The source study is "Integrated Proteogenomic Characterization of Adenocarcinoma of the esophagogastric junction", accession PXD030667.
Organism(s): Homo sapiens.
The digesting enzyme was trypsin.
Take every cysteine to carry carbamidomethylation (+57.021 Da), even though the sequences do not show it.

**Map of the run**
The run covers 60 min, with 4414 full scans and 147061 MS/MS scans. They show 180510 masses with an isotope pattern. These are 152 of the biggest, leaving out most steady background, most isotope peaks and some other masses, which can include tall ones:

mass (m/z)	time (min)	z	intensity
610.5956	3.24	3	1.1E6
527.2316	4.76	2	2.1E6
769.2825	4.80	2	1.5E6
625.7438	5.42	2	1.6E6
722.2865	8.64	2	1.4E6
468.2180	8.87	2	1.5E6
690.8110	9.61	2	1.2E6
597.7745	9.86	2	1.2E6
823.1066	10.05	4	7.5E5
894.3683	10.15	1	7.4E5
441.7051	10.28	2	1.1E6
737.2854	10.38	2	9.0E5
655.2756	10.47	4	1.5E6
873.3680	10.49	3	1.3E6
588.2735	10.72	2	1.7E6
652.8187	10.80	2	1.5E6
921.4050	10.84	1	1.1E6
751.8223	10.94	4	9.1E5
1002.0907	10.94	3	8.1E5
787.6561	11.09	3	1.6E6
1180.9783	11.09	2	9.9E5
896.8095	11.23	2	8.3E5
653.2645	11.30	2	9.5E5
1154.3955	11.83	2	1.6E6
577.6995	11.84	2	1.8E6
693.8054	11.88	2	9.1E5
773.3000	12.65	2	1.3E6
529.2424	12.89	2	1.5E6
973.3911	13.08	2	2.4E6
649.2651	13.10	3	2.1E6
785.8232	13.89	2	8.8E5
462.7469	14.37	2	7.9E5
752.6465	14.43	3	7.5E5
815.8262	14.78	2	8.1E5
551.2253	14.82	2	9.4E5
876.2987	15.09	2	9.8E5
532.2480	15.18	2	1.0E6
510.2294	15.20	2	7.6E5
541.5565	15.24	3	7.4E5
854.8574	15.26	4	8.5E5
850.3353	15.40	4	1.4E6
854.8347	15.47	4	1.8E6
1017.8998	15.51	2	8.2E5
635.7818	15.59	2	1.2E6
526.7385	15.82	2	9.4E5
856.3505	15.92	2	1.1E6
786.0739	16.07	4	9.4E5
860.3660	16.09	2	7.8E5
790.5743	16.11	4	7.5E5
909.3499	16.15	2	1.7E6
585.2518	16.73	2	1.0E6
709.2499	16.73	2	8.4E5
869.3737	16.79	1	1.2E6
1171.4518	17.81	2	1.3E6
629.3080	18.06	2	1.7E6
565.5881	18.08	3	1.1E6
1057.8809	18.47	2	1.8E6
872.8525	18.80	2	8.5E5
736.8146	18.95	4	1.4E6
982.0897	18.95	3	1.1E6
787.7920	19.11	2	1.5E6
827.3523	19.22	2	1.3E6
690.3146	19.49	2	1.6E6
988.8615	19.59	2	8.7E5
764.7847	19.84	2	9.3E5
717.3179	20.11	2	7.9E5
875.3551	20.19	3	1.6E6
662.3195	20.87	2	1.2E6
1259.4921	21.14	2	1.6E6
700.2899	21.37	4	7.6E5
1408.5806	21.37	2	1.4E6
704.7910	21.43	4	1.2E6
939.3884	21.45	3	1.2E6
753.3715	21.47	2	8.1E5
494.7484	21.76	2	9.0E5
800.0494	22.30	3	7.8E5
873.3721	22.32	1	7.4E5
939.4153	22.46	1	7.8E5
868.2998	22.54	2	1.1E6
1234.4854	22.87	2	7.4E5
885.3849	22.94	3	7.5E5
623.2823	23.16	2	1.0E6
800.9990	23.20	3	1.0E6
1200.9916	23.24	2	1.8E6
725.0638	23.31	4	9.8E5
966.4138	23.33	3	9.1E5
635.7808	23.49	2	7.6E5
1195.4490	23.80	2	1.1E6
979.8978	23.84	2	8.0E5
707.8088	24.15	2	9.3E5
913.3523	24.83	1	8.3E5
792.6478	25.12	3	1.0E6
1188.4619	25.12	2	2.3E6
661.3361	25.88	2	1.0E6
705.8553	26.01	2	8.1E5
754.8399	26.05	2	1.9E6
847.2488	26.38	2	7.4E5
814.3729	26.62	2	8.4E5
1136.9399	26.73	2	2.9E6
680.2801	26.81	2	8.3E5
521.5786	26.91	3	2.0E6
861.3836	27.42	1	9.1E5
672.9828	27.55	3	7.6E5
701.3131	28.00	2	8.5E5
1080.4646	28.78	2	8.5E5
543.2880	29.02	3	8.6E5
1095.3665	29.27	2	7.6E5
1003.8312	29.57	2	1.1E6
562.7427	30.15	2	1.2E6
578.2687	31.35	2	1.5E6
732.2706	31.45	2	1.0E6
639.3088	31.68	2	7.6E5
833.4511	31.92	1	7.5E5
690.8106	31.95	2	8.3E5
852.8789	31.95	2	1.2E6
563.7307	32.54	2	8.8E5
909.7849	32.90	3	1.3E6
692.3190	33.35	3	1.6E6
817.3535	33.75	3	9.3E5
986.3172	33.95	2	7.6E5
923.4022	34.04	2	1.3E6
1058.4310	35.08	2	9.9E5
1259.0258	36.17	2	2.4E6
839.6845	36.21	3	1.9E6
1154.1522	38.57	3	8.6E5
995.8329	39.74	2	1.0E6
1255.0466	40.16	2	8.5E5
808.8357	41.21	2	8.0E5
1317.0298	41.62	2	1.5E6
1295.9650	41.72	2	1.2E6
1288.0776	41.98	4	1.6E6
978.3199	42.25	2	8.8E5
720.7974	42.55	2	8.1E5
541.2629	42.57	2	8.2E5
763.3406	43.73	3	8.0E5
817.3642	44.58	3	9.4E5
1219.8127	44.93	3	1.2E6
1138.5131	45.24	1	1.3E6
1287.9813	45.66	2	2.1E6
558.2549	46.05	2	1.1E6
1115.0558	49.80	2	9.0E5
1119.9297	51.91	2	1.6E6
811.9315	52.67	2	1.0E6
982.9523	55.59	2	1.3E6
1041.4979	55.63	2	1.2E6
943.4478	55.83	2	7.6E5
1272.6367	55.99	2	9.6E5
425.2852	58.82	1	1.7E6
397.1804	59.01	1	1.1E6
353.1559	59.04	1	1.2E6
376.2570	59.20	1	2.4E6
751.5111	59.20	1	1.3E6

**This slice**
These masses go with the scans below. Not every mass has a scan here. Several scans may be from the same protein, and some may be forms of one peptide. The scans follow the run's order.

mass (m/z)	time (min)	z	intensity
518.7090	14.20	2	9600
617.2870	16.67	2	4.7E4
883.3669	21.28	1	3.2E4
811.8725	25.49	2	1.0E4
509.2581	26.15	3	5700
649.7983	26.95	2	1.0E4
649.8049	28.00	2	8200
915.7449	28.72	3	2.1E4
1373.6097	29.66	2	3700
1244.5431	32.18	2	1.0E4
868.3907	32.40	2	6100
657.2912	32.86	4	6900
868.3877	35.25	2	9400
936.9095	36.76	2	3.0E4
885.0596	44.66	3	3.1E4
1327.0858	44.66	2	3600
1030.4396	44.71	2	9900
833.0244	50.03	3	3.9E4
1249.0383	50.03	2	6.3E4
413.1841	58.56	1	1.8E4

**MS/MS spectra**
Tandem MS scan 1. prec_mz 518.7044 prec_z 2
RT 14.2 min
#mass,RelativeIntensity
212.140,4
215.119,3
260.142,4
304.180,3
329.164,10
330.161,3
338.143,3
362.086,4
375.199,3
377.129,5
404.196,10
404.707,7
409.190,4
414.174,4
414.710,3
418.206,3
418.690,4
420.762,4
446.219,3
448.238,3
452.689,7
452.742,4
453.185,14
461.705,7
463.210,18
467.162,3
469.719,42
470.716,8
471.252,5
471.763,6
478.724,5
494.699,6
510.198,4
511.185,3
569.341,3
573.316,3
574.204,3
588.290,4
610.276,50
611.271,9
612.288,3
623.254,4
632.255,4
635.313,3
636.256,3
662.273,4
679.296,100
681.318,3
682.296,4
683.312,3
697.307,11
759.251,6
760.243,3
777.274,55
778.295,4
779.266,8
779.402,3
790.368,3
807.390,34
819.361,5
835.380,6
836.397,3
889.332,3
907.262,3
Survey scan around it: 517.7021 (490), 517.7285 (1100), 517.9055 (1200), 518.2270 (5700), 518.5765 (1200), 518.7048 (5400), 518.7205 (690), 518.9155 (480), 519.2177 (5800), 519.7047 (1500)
Labelled peaks: y3 +CQR = 463.21; y4 +F = 610.28; y5 +S[Phospho] = 777.27; y6^2+ +K = 453.19; b2 +MK = 260.14; b4 +S[Phospho]F = 574.20; y5-H3PO4 = 679.30; y5-H2O = 759.25; y5-NH3 = 760.24; y6-H3PO4 = 807.39; y6-H3PO4^2+ = 404.20; b3-H3PO4 = 329.16; b5-H3PO4 = 636.26; precursor-H3PO4^2+ = 469.72; precursor-NH3^2+ = 510.20
Top hit: MKS[Phospho]FCQR (confidence 99%)

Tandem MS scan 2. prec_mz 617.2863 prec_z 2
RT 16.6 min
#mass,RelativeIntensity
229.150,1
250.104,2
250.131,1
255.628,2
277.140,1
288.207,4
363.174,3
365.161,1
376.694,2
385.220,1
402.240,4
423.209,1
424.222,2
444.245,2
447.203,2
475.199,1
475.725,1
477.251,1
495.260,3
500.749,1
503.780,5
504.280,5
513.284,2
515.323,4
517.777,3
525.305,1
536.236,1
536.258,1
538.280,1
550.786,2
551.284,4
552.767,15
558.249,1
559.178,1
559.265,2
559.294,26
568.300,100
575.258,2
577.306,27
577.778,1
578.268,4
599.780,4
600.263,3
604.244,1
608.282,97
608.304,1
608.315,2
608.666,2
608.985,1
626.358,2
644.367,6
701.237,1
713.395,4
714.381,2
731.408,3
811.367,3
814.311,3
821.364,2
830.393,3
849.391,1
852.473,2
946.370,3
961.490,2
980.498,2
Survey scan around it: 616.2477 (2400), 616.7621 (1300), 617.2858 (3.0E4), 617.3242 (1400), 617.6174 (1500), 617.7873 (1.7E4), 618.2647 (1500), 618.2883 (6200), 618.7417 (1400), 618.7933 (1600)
Labelled peaks: y2 +LR = 288.21; y3 +N = 402.24; y4 +L = 515.32; y5 +E = 644.37; y6 +S[Phospho] = 811.37; y8^2+ +HR = 552.77; b3 +EHR = 423.21; b7 = 946.37; y3-NH3 = 385.22; y5-H2O = 626.36; y6-H3PO4 = 713.40; y7-NH3^2+ = 475.73; y8-H3PO4^2+ = 503.78; b5-H2O = 701.24; b6-H2O = 814.31; b8-H3PO4 = 961.49; precursor-H3PO4^2+ = 568.30; precursor-H2O^2+ = 608.28; y8-H3PO4^2+ M+1 = 504.28
Top hit: EHRS[Phospho]ELNLR (confidence 99%)

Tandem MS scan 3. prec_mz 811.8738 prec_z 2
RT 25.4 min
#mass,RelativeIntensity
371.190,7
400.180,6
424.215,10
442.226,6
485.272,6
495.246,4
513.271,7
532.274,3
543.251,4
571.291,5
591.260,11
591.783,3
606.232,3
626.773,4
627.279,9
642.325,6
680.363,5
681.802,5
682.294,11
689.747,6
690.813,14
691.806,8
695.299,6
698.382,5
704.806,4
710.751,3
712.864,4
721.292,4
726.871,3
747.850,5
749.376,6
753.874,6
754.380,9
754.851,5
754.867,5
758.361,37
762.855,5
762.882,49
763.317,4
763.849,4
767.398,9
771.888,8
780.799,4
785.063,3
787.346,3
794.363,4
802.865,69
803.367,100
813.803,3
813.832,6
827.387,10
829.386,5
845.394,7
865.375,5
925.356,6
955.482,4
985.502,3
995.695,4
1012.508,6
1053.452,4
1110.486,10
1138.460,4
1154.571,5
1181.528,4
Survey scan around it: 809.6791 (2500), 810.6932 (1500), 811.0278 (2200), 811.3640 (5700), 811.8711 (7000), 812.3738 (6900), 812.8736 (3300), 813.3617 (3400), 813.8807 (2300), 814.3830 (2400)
Labelled peaks: y4 = 532.27; y6 +PE = 758.36; y7 +S[Phospho] = 925.36; y8 +K = 1053.45; y9 +G = 1110.49; y10 +A = 1181.53; y10^2+ = 591.26; y11^2+ +A = 626.77; y12^2+ +Q = 690.81; b3 +ELQ = 371.19; b4 +A = 442.23; b5 +A = 513.27; b7 +GK = 698.38; b8 +S[Phospho] = 865.38; y7-H3PO4 = 827.39; y8-H3PO4 = 955.48; y9-H3PO4 = 1012.51; y11-H3PO4 = 1154.57; y12-H2O^2+ = 681.80; y12-NH3^2+ = 682.29; b4-H2O = 424.22; b5-H2O = 495.25; b7-H2O = 680.36; b8-H3PO4 = 767.40; precursor-H3PO4^2+ = 762.88; precursor-H2O^2+ = 802.87; precursor-NH3^2+ = 803.37
Top hit: ELQAAGKS[Phospho]PEDLER (confidence 99%)

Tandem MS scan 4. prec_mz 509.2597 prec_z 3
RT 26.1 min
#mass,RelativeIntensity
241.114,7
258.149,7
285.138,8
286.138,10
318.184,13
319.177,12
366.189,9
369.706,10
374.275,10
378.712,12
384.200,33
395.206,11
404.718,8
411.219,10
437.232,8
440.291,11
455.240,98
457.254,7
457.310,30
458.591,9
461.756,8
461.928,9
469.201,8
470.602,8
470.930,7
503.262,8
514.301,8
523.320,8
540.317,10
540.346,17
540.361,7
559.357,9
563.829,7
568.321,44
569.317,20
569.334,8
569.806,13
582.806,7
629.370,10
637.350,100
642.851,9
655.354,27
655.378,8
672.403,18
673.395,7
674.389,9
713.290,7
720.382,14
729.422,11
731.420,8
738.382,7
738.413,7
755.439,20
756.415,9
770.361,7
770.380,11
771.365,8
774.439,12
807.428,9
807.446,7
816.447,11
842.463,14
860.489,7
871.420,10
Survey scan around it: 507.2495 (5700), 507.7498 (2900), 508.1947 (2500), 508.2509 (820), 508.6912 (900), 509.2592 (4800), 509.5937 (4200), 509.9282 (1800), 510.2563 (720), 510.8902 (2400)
Labelled peaks: y3 +KVK = 374.28; y6 +NTT[Phospho] = 770.38; y7 +T = 871.42; b2 +HF = 285.14; b3 +V = 384.20; b4 +A = 455.24; b5 +L = 568.32; b6 +S = 655.35; b7 +T = 756.42; b7^2+ = 378.71; y4-H3PO4 = 457.31; y6-H3PO4 = 672.40; y8-H3PO4 = 860.49; b3-H2O = 366.19; b4-H2O = 437.23; b6-H2O = 637.35; b6-H2O^2+ = 319.18; b7-H2O = 738.38; b7-H2O^2+ = 369.71; precursor-H2O^3+ = 503.26
Top hit: HFVALSTNTT[Phospho]KVK (confidence 90%) or HFVALSTNT[Phospho]TKVK (confidence 10%)
The fragments leave the site open.

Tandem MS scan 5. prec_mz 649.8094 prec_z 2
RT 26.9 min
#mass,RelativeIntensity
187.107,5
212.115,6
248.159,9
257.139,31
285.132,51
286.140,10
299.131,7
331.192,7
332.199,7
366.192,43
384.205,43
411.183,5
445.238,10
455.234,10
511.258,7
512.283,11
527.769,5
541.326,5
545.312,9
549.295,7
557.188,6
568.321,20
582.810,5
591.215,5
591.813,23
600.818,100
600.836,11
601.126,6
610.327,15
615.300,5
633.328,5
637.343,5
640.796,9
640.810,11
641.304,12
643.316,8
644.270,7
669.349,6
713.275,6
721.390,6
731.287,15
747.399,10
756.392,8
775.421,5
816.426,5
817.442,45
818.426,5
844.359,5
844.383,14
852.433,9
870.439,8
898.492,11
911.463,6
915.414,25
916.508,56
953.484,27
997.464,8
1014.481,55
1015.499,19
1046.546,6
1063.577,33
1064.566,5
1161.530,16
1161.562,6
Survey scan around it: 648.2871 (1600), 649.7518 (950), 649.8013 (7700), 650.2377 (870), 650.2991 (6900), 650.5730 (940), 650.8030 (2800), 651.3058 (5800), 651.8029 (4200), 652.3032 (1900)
Relative to scan 4, the neutral mass is about 227.15 Da lighter. Shared peaks include scan 4's b2, b3, b4 and b5. Moved by the same mass: scan 4's y7 to 644.27 (y5 here).
Labelled peaks: y2 +TK = 248.16; y5 +TNT[Phospho] = 644.27; y6 +S = 731.29; y7 +L = 844.38; y8 +A = 915.41; y9 +V = 1014.48; y10 +F = 1161.56; b2 +HF = 285.13; b3 +V = 384.21; b4 +A = 455.23; b5 +L = 568.32; b7 +ST = 756.39; b8 +N = 870.44; y3-H3PO4 = 331.19; y4-H3PO4 = 445.24; y6-H3PO4 = 633.33; y6-H2O = 713.28; y8-H3PO4 = 817.44; y9-H3PO4 = 916.51; y9-NH3 = 997.46; y10-H3PO4 = 1063.58; b3-H2O = 366.19; b6-H2O = 637.34; b8-H2O = 852.43; b9-H3PO4 = 953.48; b10-H3PO4^2+ = 527.77; a2 = 257.14; precursor-H3PO4^2+ = 600.82; precursor-H2O^2+ = 640.81; precursor-NH3^2+ = 641.30
Top hit: HFVALSTNT[Phospho]TK (confidence 85%) or HFVALSTNTT[Phospho]K (confidence 10%)
The fragments leave the site open.

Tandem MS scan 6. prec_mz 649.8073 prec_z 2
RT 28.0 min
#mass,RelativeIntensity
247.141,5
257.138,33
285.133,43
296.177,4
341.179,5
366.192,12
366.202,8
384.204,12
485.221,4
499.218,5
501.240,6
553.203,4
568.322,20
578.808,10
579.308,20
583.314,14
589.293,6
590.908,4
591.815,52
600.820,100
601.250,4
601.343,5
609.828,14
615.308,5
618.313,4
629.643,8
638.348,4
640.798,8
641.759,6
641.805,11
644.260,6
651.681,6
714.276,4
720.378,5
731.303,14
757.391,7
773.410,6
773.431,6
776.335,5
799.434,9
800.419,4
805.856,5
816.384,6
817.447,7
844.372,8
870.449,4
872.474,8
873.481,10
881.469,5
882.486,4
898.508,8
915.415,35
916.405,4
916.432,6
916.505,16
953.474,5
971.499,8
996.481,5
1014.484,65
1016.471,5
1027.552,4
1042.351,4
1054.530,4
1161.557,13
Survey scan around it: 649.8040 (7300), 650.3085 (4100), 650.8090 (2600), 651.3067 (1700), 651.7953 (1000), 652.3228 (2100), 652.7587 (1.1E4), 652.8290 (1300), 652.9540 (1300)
The same precursor as scan 5. A modification may sit on another residue here, which would move the fragments between the two sites. Recurring here: that scan's b5, b8, y5, y6, y7, y8, y9 and y10.
Labelled peaks: y5 = 644.26; y6 +S = 731.30; y7 +L = 844.37; y8 +A = 915.42; y9 +V = 1014.48; y10 +F = 1161.56; b2 +HF = 285.13; b3 +V = 384.20; b5 +AL = 568.32; b8 +STN = 870.45; b9 +T = 971.50; y6-NH3 = 714.28; y8-H3PO4 = 817.45; y9-H3PO4 = 916.51; y9-H2O = 996.48; b3-H2O = 366.19; b9-H2O = 953.47; b10-H3PO4 = 1054.53; a2 = 257.14; precursor-H3PO4^2+ = 600.82; precursor-H2O^2+ = 640.80; int FV = 247.14
Top hit: HFVALSTNTT[Phospho]K (confidence 80%) or HFVALSTNT[Phospho]TK (confidence 10%)
The fragments leave the site open.

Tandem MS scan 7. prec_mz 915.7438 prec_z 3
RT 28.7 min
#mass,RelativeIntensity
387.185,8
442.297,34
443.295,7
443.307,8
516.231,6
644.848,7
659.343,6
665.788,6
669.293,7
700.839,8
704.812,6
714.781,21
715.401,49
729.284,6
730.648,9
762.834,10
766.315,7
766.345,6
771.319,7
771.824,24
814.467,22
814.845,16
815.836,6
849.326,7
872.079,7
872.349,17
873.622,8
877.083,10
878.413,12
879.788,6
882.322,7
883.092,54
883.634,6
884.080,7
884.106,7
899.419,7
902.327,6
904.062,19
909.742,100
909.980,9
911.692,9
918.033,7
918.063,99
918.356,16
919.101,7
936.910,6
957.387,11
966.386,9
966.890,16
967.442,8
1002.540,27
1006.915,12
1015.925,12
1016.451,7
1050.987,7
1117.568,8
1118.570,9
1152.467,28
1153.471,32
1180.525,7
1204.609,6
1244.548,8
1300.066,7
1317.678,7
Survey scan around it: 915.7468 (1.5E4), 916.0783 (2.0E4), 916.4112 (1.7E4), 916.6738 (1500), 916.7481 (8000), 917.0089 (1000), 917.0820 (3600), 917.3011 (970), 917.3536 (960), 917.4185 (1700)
Labelled peaks: y4 = 442.30; y7 +SAD = 715.40; y8 +V = 814.47; y10 +ST = 1002.54; y11 +D = 1117.57; y12 +S = 1204.61; y13 +L = 1317.68; y13^2+ = 659.34; y20^2+ = 1050.99; y23^2+ +EEE = 1244.55; b3 +EKE = 387.19; b4 +E = 516.23; b12^2+ = 714.78; b13^2+ +L = 771.32; b14^2+ +S = 814.85; b15^2+ +D = 872.35; b17^2+ +ST = 966.39; b18^2+ +V = 1015.93; b21^2+ +SAD = 1152.47; b24^2+ +PVV = 1300.07; b6-NH3 = 729.28; b12-H3PO4^2+ = 665.79; b17-H2O^2+ = 957.39; b18-H2O^2+ = 1006.92; precursor-H3PO4^3+ = 883.09; precursor-H2O^3+ = 909.74; b17^2+ M+1 = 966.89; y11 M+1 = 1118.57
Top hit: EKEEETKTS[Phospho]NGDLSDSTVSADPVVK (confidence 45%) or EKEEET[Phospho]KTSNGDLSDSTVSADPVVK (confidence 30%) or EKEEETKT[Phospho]SNGDLSDSTVSADPVVK (confidence 25%)
The fragments leave the site open.

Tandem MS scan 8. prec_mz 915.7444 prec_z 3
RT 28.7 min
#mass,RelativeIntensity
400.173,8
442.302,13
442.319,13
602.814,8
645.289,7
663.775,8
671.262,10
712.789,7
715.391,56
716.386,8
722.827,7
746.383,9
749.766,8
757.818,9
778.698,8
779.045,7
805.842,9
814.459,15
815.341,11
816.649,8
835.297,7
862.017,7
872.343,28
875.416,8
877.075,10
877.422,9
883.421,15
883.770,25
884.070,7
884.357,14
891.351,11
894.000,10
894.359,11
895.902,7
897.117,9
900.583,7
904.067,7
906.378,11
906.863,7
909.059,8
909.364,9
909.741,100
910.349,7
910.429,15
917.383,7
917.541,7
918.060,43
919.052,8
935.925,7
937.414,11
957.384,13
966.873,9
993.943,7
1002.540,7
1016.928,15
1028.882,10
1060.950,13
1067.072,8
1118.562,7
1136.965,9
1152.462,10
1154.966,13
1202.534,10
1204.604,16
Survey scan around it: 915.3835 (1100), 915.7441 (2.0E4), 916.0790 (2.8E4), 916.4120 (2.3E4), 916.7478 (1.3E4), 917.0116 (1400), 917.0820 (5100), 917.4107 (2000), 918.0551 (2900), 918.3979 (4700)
Labelled peaks: y4 = 442.30; y7 +SAD = 715.39; y8 +V = 814.46; y10 +ST = 1002.54; y12 +SD = 1204.60; b15^2+ = 872.34; b21^2+ = 1152.46; b16-H2O^2+ = 906.86; b17-H2O^2+ = 957.38; precursor-H2O^3+ = 909.74
Top hit: EKEEET[Phospho]KTSNGDLSDSTVSADPVVK (confidence 25%) or EKEEETKTS[Phospho]NGDLSDSTVSADPVVK (confidence 20%) or EKEEETKT[Phospho]SNGDLSDSTVSADPVVK (confidence 10%)
The fragments leave the site open.

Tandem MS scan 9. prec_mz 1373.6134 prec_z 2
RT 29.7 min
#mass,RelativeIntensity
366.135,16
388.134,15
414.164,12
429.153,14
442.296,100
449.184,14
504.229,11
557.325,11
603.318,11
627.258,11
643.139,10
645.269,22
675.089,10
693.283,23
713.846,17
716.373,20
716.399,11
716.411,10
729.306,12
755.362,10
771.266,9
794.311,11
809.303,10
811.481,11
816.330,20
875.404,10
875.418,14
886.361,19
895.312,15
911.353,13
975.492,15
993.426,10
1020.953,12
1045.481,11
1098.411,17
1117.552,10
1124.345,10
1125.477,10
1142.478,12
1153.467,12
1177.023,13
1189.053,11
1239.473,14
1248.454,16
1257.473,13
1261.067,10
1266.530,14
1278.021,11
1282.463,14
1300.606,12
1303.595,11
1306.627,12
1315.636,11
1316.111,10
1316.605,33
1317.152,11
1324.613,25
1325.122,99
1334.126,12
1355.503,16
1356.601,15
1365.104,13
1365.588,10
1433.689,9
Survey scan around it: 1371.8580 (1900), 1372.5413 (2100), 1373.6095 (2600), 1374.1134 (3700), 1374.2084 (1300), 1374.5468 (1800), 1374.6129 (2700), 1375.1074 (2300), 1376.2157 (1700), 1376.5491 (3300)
Labelled peaks: y4 = 442.30; y5 +D = 557.33; y11 = 1117.55; b5 = 645.27; b9 = 1142.48; b10 +N[Deamidated] = 1257.47; b5-H2O = 627.26; b10-H2O = 1239.47; precursor-H3PO4^2+ = 1324.61; precursor-NH3^2+ = 1365.10; int EEE = 388.13
Top hit: EKEEET[Phospho]KTSN[Deamidated]GDLSDSTVSADPVVK (confidence 35%) or EKEEETKTS[Phospho]NGDLSDSTVSADPVVK with an M+1 precursor (confidence 10%) or EKEEETKTSNGDLS[Phospho]DSTVSADPVVK with an M+1 precursor (confidence 10%)

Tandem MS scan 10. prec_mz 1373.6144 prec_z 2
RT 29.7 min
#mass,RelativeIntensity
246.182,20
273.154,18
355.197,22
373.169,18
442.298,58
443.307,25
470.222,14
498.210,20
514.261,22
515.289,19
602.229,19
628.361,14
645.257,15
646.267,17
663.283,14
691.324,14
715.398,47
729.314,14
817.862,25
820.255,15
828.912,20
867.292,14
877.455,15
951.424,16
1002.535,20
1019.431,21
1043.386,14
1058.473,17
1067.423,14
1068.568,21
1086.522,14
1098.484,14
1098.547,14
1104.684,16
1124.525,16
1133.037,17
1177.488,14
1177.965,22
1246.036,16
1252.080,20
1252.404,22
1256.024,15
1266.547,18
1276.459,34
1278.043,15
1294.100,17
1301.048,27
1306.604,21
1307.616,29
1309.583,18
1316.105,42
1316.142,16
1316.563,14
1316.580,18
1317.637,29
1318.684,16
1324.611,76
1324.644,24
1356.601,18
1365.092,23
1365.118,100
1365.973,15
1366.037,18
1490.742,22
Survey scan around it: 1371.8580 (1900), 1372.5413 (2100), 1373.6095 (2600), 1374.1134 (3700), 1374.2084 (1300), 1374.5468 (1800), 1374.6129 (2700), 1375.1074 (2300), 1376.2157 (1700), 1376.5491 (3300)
Labelled peaks: y2 +VK = 246.18; y4 +PV = 442.30; y6 +AD = 628.36; y7 +S = 715.40; y10 +STV = 1002.54; b5 = 645.26; b4-H2O = 498.21
Top hit: EKEEETKTS[Phospho]NGDLSDSTVSADPVVK with an M+1 precursor (confidence 20%) or EKEEETKTSNGDLS[Phospho]DSTVSADPVVK with an M+1 precursor (confidence 15%) or EKEEETKT[Phospho]SNGDLSDSTVSADPVVK with an M+1 precursor (confidence 10%) or EKEEET[Phospho]KTSNGDLSDSTVSADPVVK with an M+1 precursor (confidence 5%)
The fragments leave the site open.

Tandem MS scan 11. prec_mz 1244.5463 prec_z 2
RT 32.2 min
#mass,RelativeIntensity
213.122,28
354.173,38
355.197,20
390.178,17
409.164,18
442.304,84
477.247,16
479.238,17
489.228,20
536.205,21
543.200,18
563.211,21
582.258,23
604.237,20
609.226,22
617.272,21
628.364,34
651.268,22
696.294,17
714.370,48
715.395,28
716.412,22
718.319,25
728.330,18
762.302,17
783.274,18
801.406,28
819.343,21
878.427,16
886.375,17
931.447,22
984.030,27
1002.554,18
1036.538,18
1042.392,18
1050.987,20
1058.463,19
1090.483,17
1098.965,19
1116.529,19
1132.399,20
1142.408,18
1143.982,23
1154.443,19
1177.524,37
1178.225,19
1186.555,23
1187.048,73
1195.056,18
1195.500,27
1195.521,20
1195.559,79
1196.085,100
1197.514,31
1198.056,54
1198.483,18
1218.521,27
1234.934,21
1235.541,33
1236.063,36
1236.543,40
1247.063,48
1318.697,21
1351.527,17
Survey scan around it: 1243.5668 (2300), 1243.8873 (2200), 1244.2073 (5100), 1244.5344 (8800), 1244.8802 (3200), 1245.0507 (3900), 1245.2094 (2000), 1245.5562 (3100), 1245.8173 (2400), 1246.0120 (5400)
Labelled peaks: y4 = 442.30; y6 +AD = 628.36; y7 +S = 715.40; y10 +STV = 1002.55; y20^2+ = 1050.99; b5 = 617.27; b6 +T = 718.32; precursor-H3PO4^2+ = 1195.56; precursor-H2O^2+ = 1235.54; precursor-NH3^2+ = 1236.06
Top hit: EEETKTS[Phospho]NGDLSDSTVSADPVVK (confidence 50%) or EEETKTSNGDLS[Phospho]DSTVSADPVVK (confidence 25%) or EEETKT[Phospho]SNGDLSDSTVSADPVVK (confidence 5%)
The fragments leave the site open.

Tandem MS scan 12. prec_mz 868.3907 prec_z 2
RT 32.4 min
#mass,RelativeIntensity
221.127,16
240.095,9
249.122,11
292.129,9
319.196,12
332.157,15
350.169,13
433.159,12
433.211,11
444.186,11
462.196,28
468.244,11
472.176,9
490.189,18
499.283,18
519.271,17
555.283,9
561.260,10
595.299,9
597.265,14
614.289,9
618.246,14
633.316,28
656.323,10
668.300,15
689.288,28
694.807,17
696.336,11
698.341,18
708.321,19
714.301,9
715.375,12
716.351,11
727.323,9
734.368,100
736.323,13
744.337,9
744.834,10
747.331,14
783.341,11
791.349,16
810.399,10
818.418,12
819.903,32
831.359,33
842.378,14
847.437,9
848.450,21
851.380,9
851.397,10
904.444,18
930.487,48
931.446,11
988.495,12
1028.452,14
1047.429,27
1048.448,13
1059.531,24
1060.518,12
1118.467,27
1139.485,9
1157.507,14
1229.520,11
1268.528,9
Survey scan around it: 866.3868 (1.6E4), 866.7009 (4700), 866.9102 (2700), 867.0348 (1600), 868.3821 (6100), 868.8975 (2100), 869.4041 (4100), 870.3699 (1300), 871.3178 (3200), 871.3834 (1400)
Labelled peaks: y3 +TAK = 319.20; y5 +AE = 519.27; y6 +N = 633.32; y7 +T = 734.37; y8 +I = 847.44; y9 +T[Phospho] = 1028.45; y10 +E = 1157.51; y13^2+ +TTQ = 744.34; b2 +TF = 249.12; b3 +T = 350.17; b6 +TQE = 708.32; y7-H2O = 716.35; y9-H3PO4 = 930.49; y10-H3PO4 = 1059.53; y10-H2O = 1139.49; y11-NH3 = 1268.53; b3-H2O = 332.16; b4-H2O = 433.21; b5-H2O = 561.26; b7-H3PO4 = 791.35; b8-H3PO4 = 904.44; a2 = 221.13; y13^2+ M+1 = 744.83
Top hit: TFTTQET[Phospho]ITNAETAK (confidence 75%) or TFTTQETIT[Phospho]NAETAK (confidence 25%)
The fragments leave the site open.

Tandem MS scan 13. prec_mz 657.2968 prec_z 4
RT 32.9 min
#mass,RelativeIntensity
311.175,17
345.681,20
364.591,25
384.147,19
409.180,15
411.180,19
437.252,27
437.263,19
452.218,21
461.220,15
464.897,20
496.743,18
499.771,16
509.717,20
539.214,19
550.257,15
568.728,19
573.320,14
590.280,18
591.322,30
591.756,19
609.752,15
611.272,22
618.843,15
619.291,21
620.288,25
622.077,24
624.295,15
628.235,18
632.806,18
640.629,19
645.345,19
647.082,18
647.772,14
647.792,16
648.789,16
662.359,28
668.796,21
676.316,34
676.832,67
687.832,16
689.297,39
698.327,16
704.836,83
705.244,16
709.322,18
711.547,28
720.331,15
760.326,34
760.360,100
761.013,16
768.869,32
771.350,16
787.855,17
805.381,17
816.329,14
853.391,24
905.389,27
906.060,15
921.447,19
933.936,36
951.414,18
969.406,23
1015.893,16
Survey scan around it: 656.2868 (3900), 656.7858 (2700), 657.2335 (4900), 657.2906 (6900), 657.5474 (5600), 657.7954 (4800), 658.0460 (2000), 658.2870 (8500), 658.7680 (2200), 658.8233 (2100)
Labelled peaks: y5^2+ = 311.18; y11^2+ = 676.32; y12^2+ +G = 704.84; y13^2+ +Q = 768.87; y17^2+ = 933.94; b7 = 689.30; b8 +A = 760.33; b9^2+ +G = 409.18; b13^2+ = 609.75; y10-NH3^2+ = 619.29; y13-NH3^2+ = 760.36; y15-NH3^2+ = 853.39; b5-H3PO4 = 437.25; b7-H3PO4 = 591.32; b8-H3PO4 = 662.36; b11-H3PO4 = 921.45; b11-H3PO4^2+ = 461.22; b12-H3PO4^2+ = 496.74; precursor-H3PO4^4+ = 632.81
Top hit: KAPAS[Phospho]PGAGSDAQGPQFGWDHSLHK (confidence 90%)

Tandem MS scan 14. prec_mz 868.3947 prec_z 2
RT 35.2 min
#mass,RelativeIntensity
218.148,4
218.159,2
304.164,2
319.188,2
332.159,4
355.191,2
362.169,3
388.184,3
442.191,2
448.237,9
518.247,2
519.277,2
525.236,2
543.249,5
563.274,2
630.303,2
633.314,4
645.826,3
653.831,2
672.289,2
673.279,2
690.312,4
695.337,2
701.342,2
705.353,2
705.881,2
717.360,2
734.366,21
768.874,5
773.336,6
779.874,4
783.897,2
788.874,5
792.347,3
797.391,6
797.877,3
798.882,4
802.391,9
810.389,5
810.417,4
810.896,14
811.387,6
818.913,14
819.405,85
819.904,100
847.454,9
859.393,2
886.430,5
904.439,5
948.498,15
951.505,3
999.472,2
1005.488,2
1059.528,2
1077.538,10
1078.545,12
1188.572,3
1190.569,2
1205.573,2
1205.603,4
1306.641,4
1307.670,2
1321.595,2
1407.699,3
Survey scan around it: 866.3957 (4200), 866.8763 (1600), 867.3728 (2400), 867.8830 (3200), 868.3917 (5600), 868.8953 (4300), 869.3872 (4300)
Labelled peaks: y2 +AK = 218.15; y4 +ET = 448.24; y5 +A = 519.28; y6 +N = 633.31; y7 +T = 734.37; y8 +I = 847.45; y9 +T = 948.50; y10 +E = 1077.54; y11 +Q = 1205.60; y12 +T = 1306.64; y12^2+ = 653.83; y13 +T = 1407.70; y10-H2O = 1059.53; y11-NH3 = 1188.57; y13-H2O^2+ = 695.34; y14-H2O^2+ = 768.87; b3-H3PO4 = 332.16; b6-H3PO4 = 690.31; b8-H3PO4 = 904.44; b9-H3PO4 = 1005.49; b11-H3PO4 = 1190.57; precursor-H3PO4^2+ = 819.41; precursor-H2O^2+ = 859.39; precursor-H3PO4^2+ M+1 = 819.90; y10 M+1 = 1078.55
Top hit: T[Phospho]FTTQETITNAETAK (confidence 80%) or TFT[Phospho]TQETITNAETAK (confidence 15%)
The fragments leave the site open.

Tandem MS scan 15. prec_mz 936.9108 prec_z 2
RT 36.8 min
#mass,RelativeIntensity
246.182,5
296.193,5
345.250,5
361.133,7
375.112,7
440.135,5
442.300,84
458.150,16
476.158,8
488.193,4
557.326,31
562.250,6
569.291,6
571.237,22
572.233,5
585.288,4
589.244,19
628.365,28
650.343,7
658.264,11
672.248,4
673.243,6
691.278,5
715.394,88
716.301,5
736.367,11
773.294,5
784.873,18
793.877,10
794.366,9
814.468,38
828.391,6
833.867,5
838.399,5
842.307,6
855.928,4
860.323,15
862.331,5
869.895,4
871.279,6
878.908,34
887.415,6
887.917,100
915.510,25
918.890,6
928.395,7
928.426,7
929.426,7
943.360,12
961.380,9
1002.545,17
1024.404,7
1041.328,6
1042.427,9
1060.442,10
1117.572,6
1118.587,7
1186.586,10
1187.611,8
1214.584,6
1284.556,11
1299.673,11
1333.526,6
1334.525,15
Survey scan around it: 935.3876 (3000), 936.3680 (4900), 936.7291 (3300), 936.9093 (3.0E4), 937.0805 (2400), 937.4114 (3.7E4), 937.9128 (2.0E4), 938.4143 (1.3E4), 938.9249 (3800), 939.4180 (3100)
Labelled peaks: y2 +VK = 246.18; y3 +V = 345.25; y4 +P = 442.30; y5 +D = 557.33; y6 +A = 628.37; y7 +S = 715.39; y8 +V = 814.47; y9 +T = 915.51; y10 +S = 1002.55; y11 +D = 1117.57; y12 +S[Phospho] = 1284.56; b4 = 361.13; b5 +D = 476.16; b6 +L = 589.24; b8 +S[Phospho]D = 871.28; y12-H3PO4 = 1186.59; y13-H3PO4 = 1299.67; y13-H3PO4^2+ = 650.34; y15-H3PO4^2+ = 736.37; y16-H3PO4^2+ = 793.88; y16-H2O^2+ = 833.87; b5-H2O = 458.15; b6-H2O = 571.24; b7-H3PO4 = 658.26; b8-H3PO4 = 773.29; b9-H3PO4 = 860.32; b10-H3PO4 = 961.38; b10-H2O = 1041.33; b11-H3PO4 = 1060.44; b14-H3PO4 = 1333.53; precursor-H3PO4^2+ = 887.92; precursor-NH3^2+ = 928.40; int SN[Deamidated]GD = 375.11
Top hit: TSN[Deamidated]GDLS[Phospho]DSTVSADPVVK (confidence 90%)

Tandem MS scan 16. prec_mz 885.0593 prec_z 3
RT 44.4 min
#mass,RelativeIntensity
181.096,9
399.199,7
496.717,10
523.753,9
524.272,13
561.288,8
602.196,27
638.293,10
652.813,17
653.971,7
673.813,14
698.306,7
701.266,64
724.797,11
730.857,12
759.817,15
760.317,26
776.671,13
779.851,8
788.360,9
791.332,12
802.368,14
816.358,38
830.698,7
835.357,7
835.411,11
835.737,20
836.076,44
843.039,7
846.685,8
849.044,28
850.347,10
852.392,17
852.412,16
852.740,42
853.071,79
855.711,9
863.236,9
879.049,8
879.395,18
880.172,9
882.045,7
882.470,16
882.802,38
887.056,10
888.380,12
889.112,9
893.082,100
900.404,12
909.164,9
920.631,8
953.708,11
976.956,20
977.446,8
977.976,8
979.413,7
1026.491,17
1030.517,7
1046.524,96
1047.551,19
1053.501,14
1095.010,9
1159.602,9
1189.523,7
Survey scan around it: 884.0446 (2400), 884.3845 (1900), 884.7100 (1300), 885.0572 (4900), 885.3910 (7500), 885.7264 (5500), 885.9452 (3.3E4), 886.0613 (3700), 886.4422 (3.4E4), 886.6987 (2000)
Labelled peaks: y11^2+ = 652.81; y17^2+ = 976.96; y18^2+ +V = 1026.49; b4 = 602.20; b5 +V = 701.27; b8^2+ +PPP = 496.72; precursor-H3PO4^3+ = 852.41; precursor-H2O^3+ = 879.05; precursor-NH3^3+ = 879.40; precursor-H3PO4^3+ M+1 = 852.74; precursor-H3PO4^3+ M+2 = 853.07
Top hit: RSY[Phospho]DVPPPPMEPDHPFYSNISK (confidence 55%)

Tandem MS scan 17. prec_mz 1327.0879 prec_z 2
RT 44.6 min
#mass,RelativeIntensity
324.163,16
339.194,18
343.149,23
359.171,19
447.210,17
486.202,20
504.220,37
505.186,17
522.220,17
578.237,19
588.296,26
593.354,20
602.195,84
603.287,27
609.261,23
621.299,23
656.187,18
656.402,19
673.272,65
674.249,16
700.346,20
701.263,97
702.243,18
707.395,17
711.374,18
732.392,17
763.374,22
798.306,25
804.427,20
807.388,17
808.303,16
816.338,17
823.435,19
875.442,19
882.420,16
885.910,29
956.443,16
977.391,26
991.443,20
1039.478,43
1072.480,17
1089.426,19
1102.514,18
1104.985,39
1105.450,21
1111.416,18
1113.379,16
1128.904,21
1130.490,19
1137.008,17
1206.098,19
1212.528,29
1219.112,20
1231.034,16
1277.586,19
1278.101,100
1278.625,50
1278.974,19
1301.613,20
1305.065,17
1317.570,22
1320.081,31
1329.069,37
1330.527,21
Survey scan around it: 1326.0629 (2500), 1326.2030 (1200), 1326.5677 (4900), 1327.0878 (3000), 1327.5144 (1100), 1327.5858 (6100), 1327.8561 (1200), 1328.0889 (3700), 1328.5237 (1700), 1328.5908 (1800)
Labelled peaks: y6 = 711.37; b4 = 602.20; b5 +V = 701.26; b6 +P = 798.31; b4-H3PO4 = 504.22; b5-H3PO4 = 603.29; b6-H3PO4 = 700.35; b19-H3PO4^2+ = 1104.99; a5 = 673.27; precursor-H3PO4^2+ = 1278.10
Top hit: RS[Phospho]YDVPPPPMEPDHPFYSNISK (confidence 60%)

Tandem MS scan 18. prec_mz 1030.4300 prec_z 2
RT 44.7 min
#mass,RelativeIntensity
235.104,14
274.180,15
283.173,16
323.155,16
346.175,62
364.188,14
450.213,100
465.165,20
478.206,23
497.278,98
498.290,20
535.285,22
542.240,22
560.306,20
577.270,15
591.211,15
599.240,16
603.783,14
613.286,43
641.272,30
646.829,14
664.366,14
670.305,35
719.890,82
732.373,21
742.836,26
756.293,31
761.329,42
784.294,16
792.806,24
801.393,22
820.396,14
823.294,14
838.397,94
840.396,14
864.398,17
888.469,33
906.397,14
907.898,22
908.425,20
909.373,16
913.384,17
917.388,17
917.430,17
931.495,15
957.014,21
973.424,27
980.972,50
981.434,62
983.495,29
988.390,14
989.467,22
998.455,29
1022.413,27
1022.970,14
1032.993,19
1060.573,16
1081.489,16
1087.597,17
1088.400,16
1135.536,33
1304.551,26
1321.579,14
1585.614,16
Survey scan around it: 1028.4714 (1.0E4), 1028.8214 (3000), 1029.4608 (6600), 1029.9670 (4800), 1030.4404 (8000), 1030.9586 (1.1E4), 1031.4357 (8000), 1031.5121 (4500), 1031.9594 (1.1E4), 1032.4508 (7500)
Labelled peaks: y5 = 613.29; y6 +G = 670.31; y8 +PA = 838.40; y12 = 1304.55; y16^2+ = 913.38; b2 +FS = 235.10; b4 +GW = 478.21; b5 +Y = 641.27; b6 +D = 756.29; b14^2+ = 792.81; y8-H2O = 820.40; y9-NH3 = 988.39; y11-H3PO4 = 1135.54; y12-H3PO4^2+ = 603.78; y13-H3PO4 = 1321.58; y14-H3PO4^2+ = 742.84; y16-H3PO4^2+ = 864.40; y17-H3PO4^2+ = 907.90; a4 = 450.21; precursor-H3PO4^2+ = 981.43
Top hit: FSGWYDADLS[Phospho]PAGHEEAK (confidence 99%)

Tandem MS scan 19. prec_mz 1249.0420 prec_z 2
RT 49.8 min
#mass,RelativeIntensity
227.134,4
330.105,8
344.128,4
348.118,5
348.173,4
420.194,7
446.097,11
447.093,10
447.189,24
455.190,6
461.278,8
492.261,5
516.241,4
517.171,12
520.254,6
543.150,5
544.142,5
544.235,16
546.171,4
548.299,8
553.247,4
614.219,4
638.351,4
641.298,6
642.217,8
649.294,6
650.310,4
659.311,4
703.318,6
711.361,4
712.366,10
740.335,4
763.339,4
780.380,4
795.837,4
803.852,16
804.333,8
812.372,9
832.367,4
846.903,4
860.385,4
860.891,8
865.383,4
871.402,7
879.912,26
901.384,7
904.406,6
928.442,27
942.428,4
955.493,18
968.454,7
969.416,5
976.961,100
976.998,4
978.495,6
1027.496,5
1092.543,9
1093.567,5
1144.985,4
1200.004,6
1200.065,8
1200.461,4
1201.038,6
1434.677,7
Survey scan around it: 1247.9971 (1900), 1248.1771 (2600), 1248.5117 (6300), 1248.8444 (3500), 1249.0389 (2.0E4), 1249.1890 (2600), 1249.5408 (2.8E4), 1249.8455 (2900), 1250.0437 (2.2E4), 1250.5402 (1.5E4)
Labelled peaks: y4 = 461.28; y5 +S = 548.30; y6 +Y = 711.36; y8 +PF = 955.49; y9 +H = 1092.54; y15^2+ = 879.91; y16^2+ +P = 928.44; y17^2+ +P = 976.96; b3 +S[Phospho]YD = 446.10; b5 +VP = 642.22; y15-NH3^2+ = 871.40; y17-NH3^2+ = 968.45; b3-H3PO4 = 348.12; b4-H3PO4 = 447.19; b5-H3PO4 = 544.24; b6-H3PO4 = 641.30; a5 = 614.22; precursor-H3PO4^2+ = 1200.07
Top hit: S[Phospho]YDVPPPPMEPDHPFYSNISK (confidence 90%)

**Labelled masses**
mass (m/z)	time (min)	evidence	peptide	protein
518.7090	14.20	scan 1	MKS[Phospho]FCQR	GPI
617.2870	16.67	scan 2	EHRS[Phospho]ELNLR	GPI
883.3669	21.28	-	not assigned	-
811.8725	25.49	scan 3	ELQAAGKS[Phospho]PEDLER	GPI
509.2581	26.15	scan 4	HFVALSTNTT[Phospho]KVK (site uncertain)	GPI
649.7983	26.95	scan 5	HFVALSTNT[Phospho]TK (site uncertain)	GPI
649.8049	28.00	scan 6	HFVALSTNTT[Phospho]K (site uncertain)	GPI
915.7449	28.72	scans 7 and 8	EKEEETKTS[Phospho]NGDLSDSTVSADPVVK (site uncertain)	WASHC4
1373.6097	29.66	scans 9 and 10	EKEEET[Phospho]KTSN[Deamidated]GDLSDSTVSADPVVK (only a guess)	WASHC4, if the peptide is right
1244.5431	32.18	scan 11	EEETKTS[Phospho]NGDLSDSTVSADPVVK (site uncertain)	WASHC4
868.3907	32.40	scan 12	TFTTQET[Phospho]ITNAETAK (site uncertain)	GPI
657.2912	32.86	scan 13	KAPAS[Phospho]PGAGSDAQGPQFGWDHSLHK	DCAF12
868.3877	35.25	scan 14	T[Phospho]FTTQETITNAETAK (site uncertain)	GPI
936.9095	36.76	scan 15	TSN[Deamidated]GDLS[Phospho]DSTVSADPVVK	WASHC4
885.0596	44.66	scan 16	RSY[Phospho]DVPPPPMEPDHPFYSNISK (uncertain)	PGAM1 (or a close relative), if the peptide is right
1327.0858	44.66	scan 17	RS[Phospho]YDVPPPPMEPDHPFYSNISK (uncertain)	PGAM1 (or a close relative), if the peptide is right
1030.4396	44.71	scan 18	FSGWYDADLS[Phospho]PAGHEEAK	PGAM1
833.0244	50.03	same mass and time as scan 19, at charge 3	S[Phospho]YDVPPPPMEPDHPFYSNISK	PGAM1 (or a close relative)
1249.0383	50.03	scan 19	S[Phospho]YDVPPPPMEPDHPFYSNISK	PGAM1 (or a close relative)
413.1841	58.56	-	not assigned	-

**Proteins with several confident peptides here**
- Scans 1, 2, 3, 4, 5, 6, 12 and 14: 6 peptides of Glucose-6-phosphate isomerase (GPI, P06744). These scans cover residues 19-27, 129-135, 212-226, 242-254 and 448-461 of its 558 residues.
- Scans 7, 11 and 15: 3 peptides of WASH complex subunit 4 (WASHC4, Q2M389). These scans cover residues 1149-1173 of its 1173 residues. Scans 8, 9 and 10 may belong here too.
- Scans 18 and 19: 2 peptides of Phosphoglycerate mutase 1 (PGAM1, P18669). These scans cover residues 22-39 and 118-138 of its 254 residues. 1 of the peptides could also come from a close relative. Scans 16 and 17 may belong here too.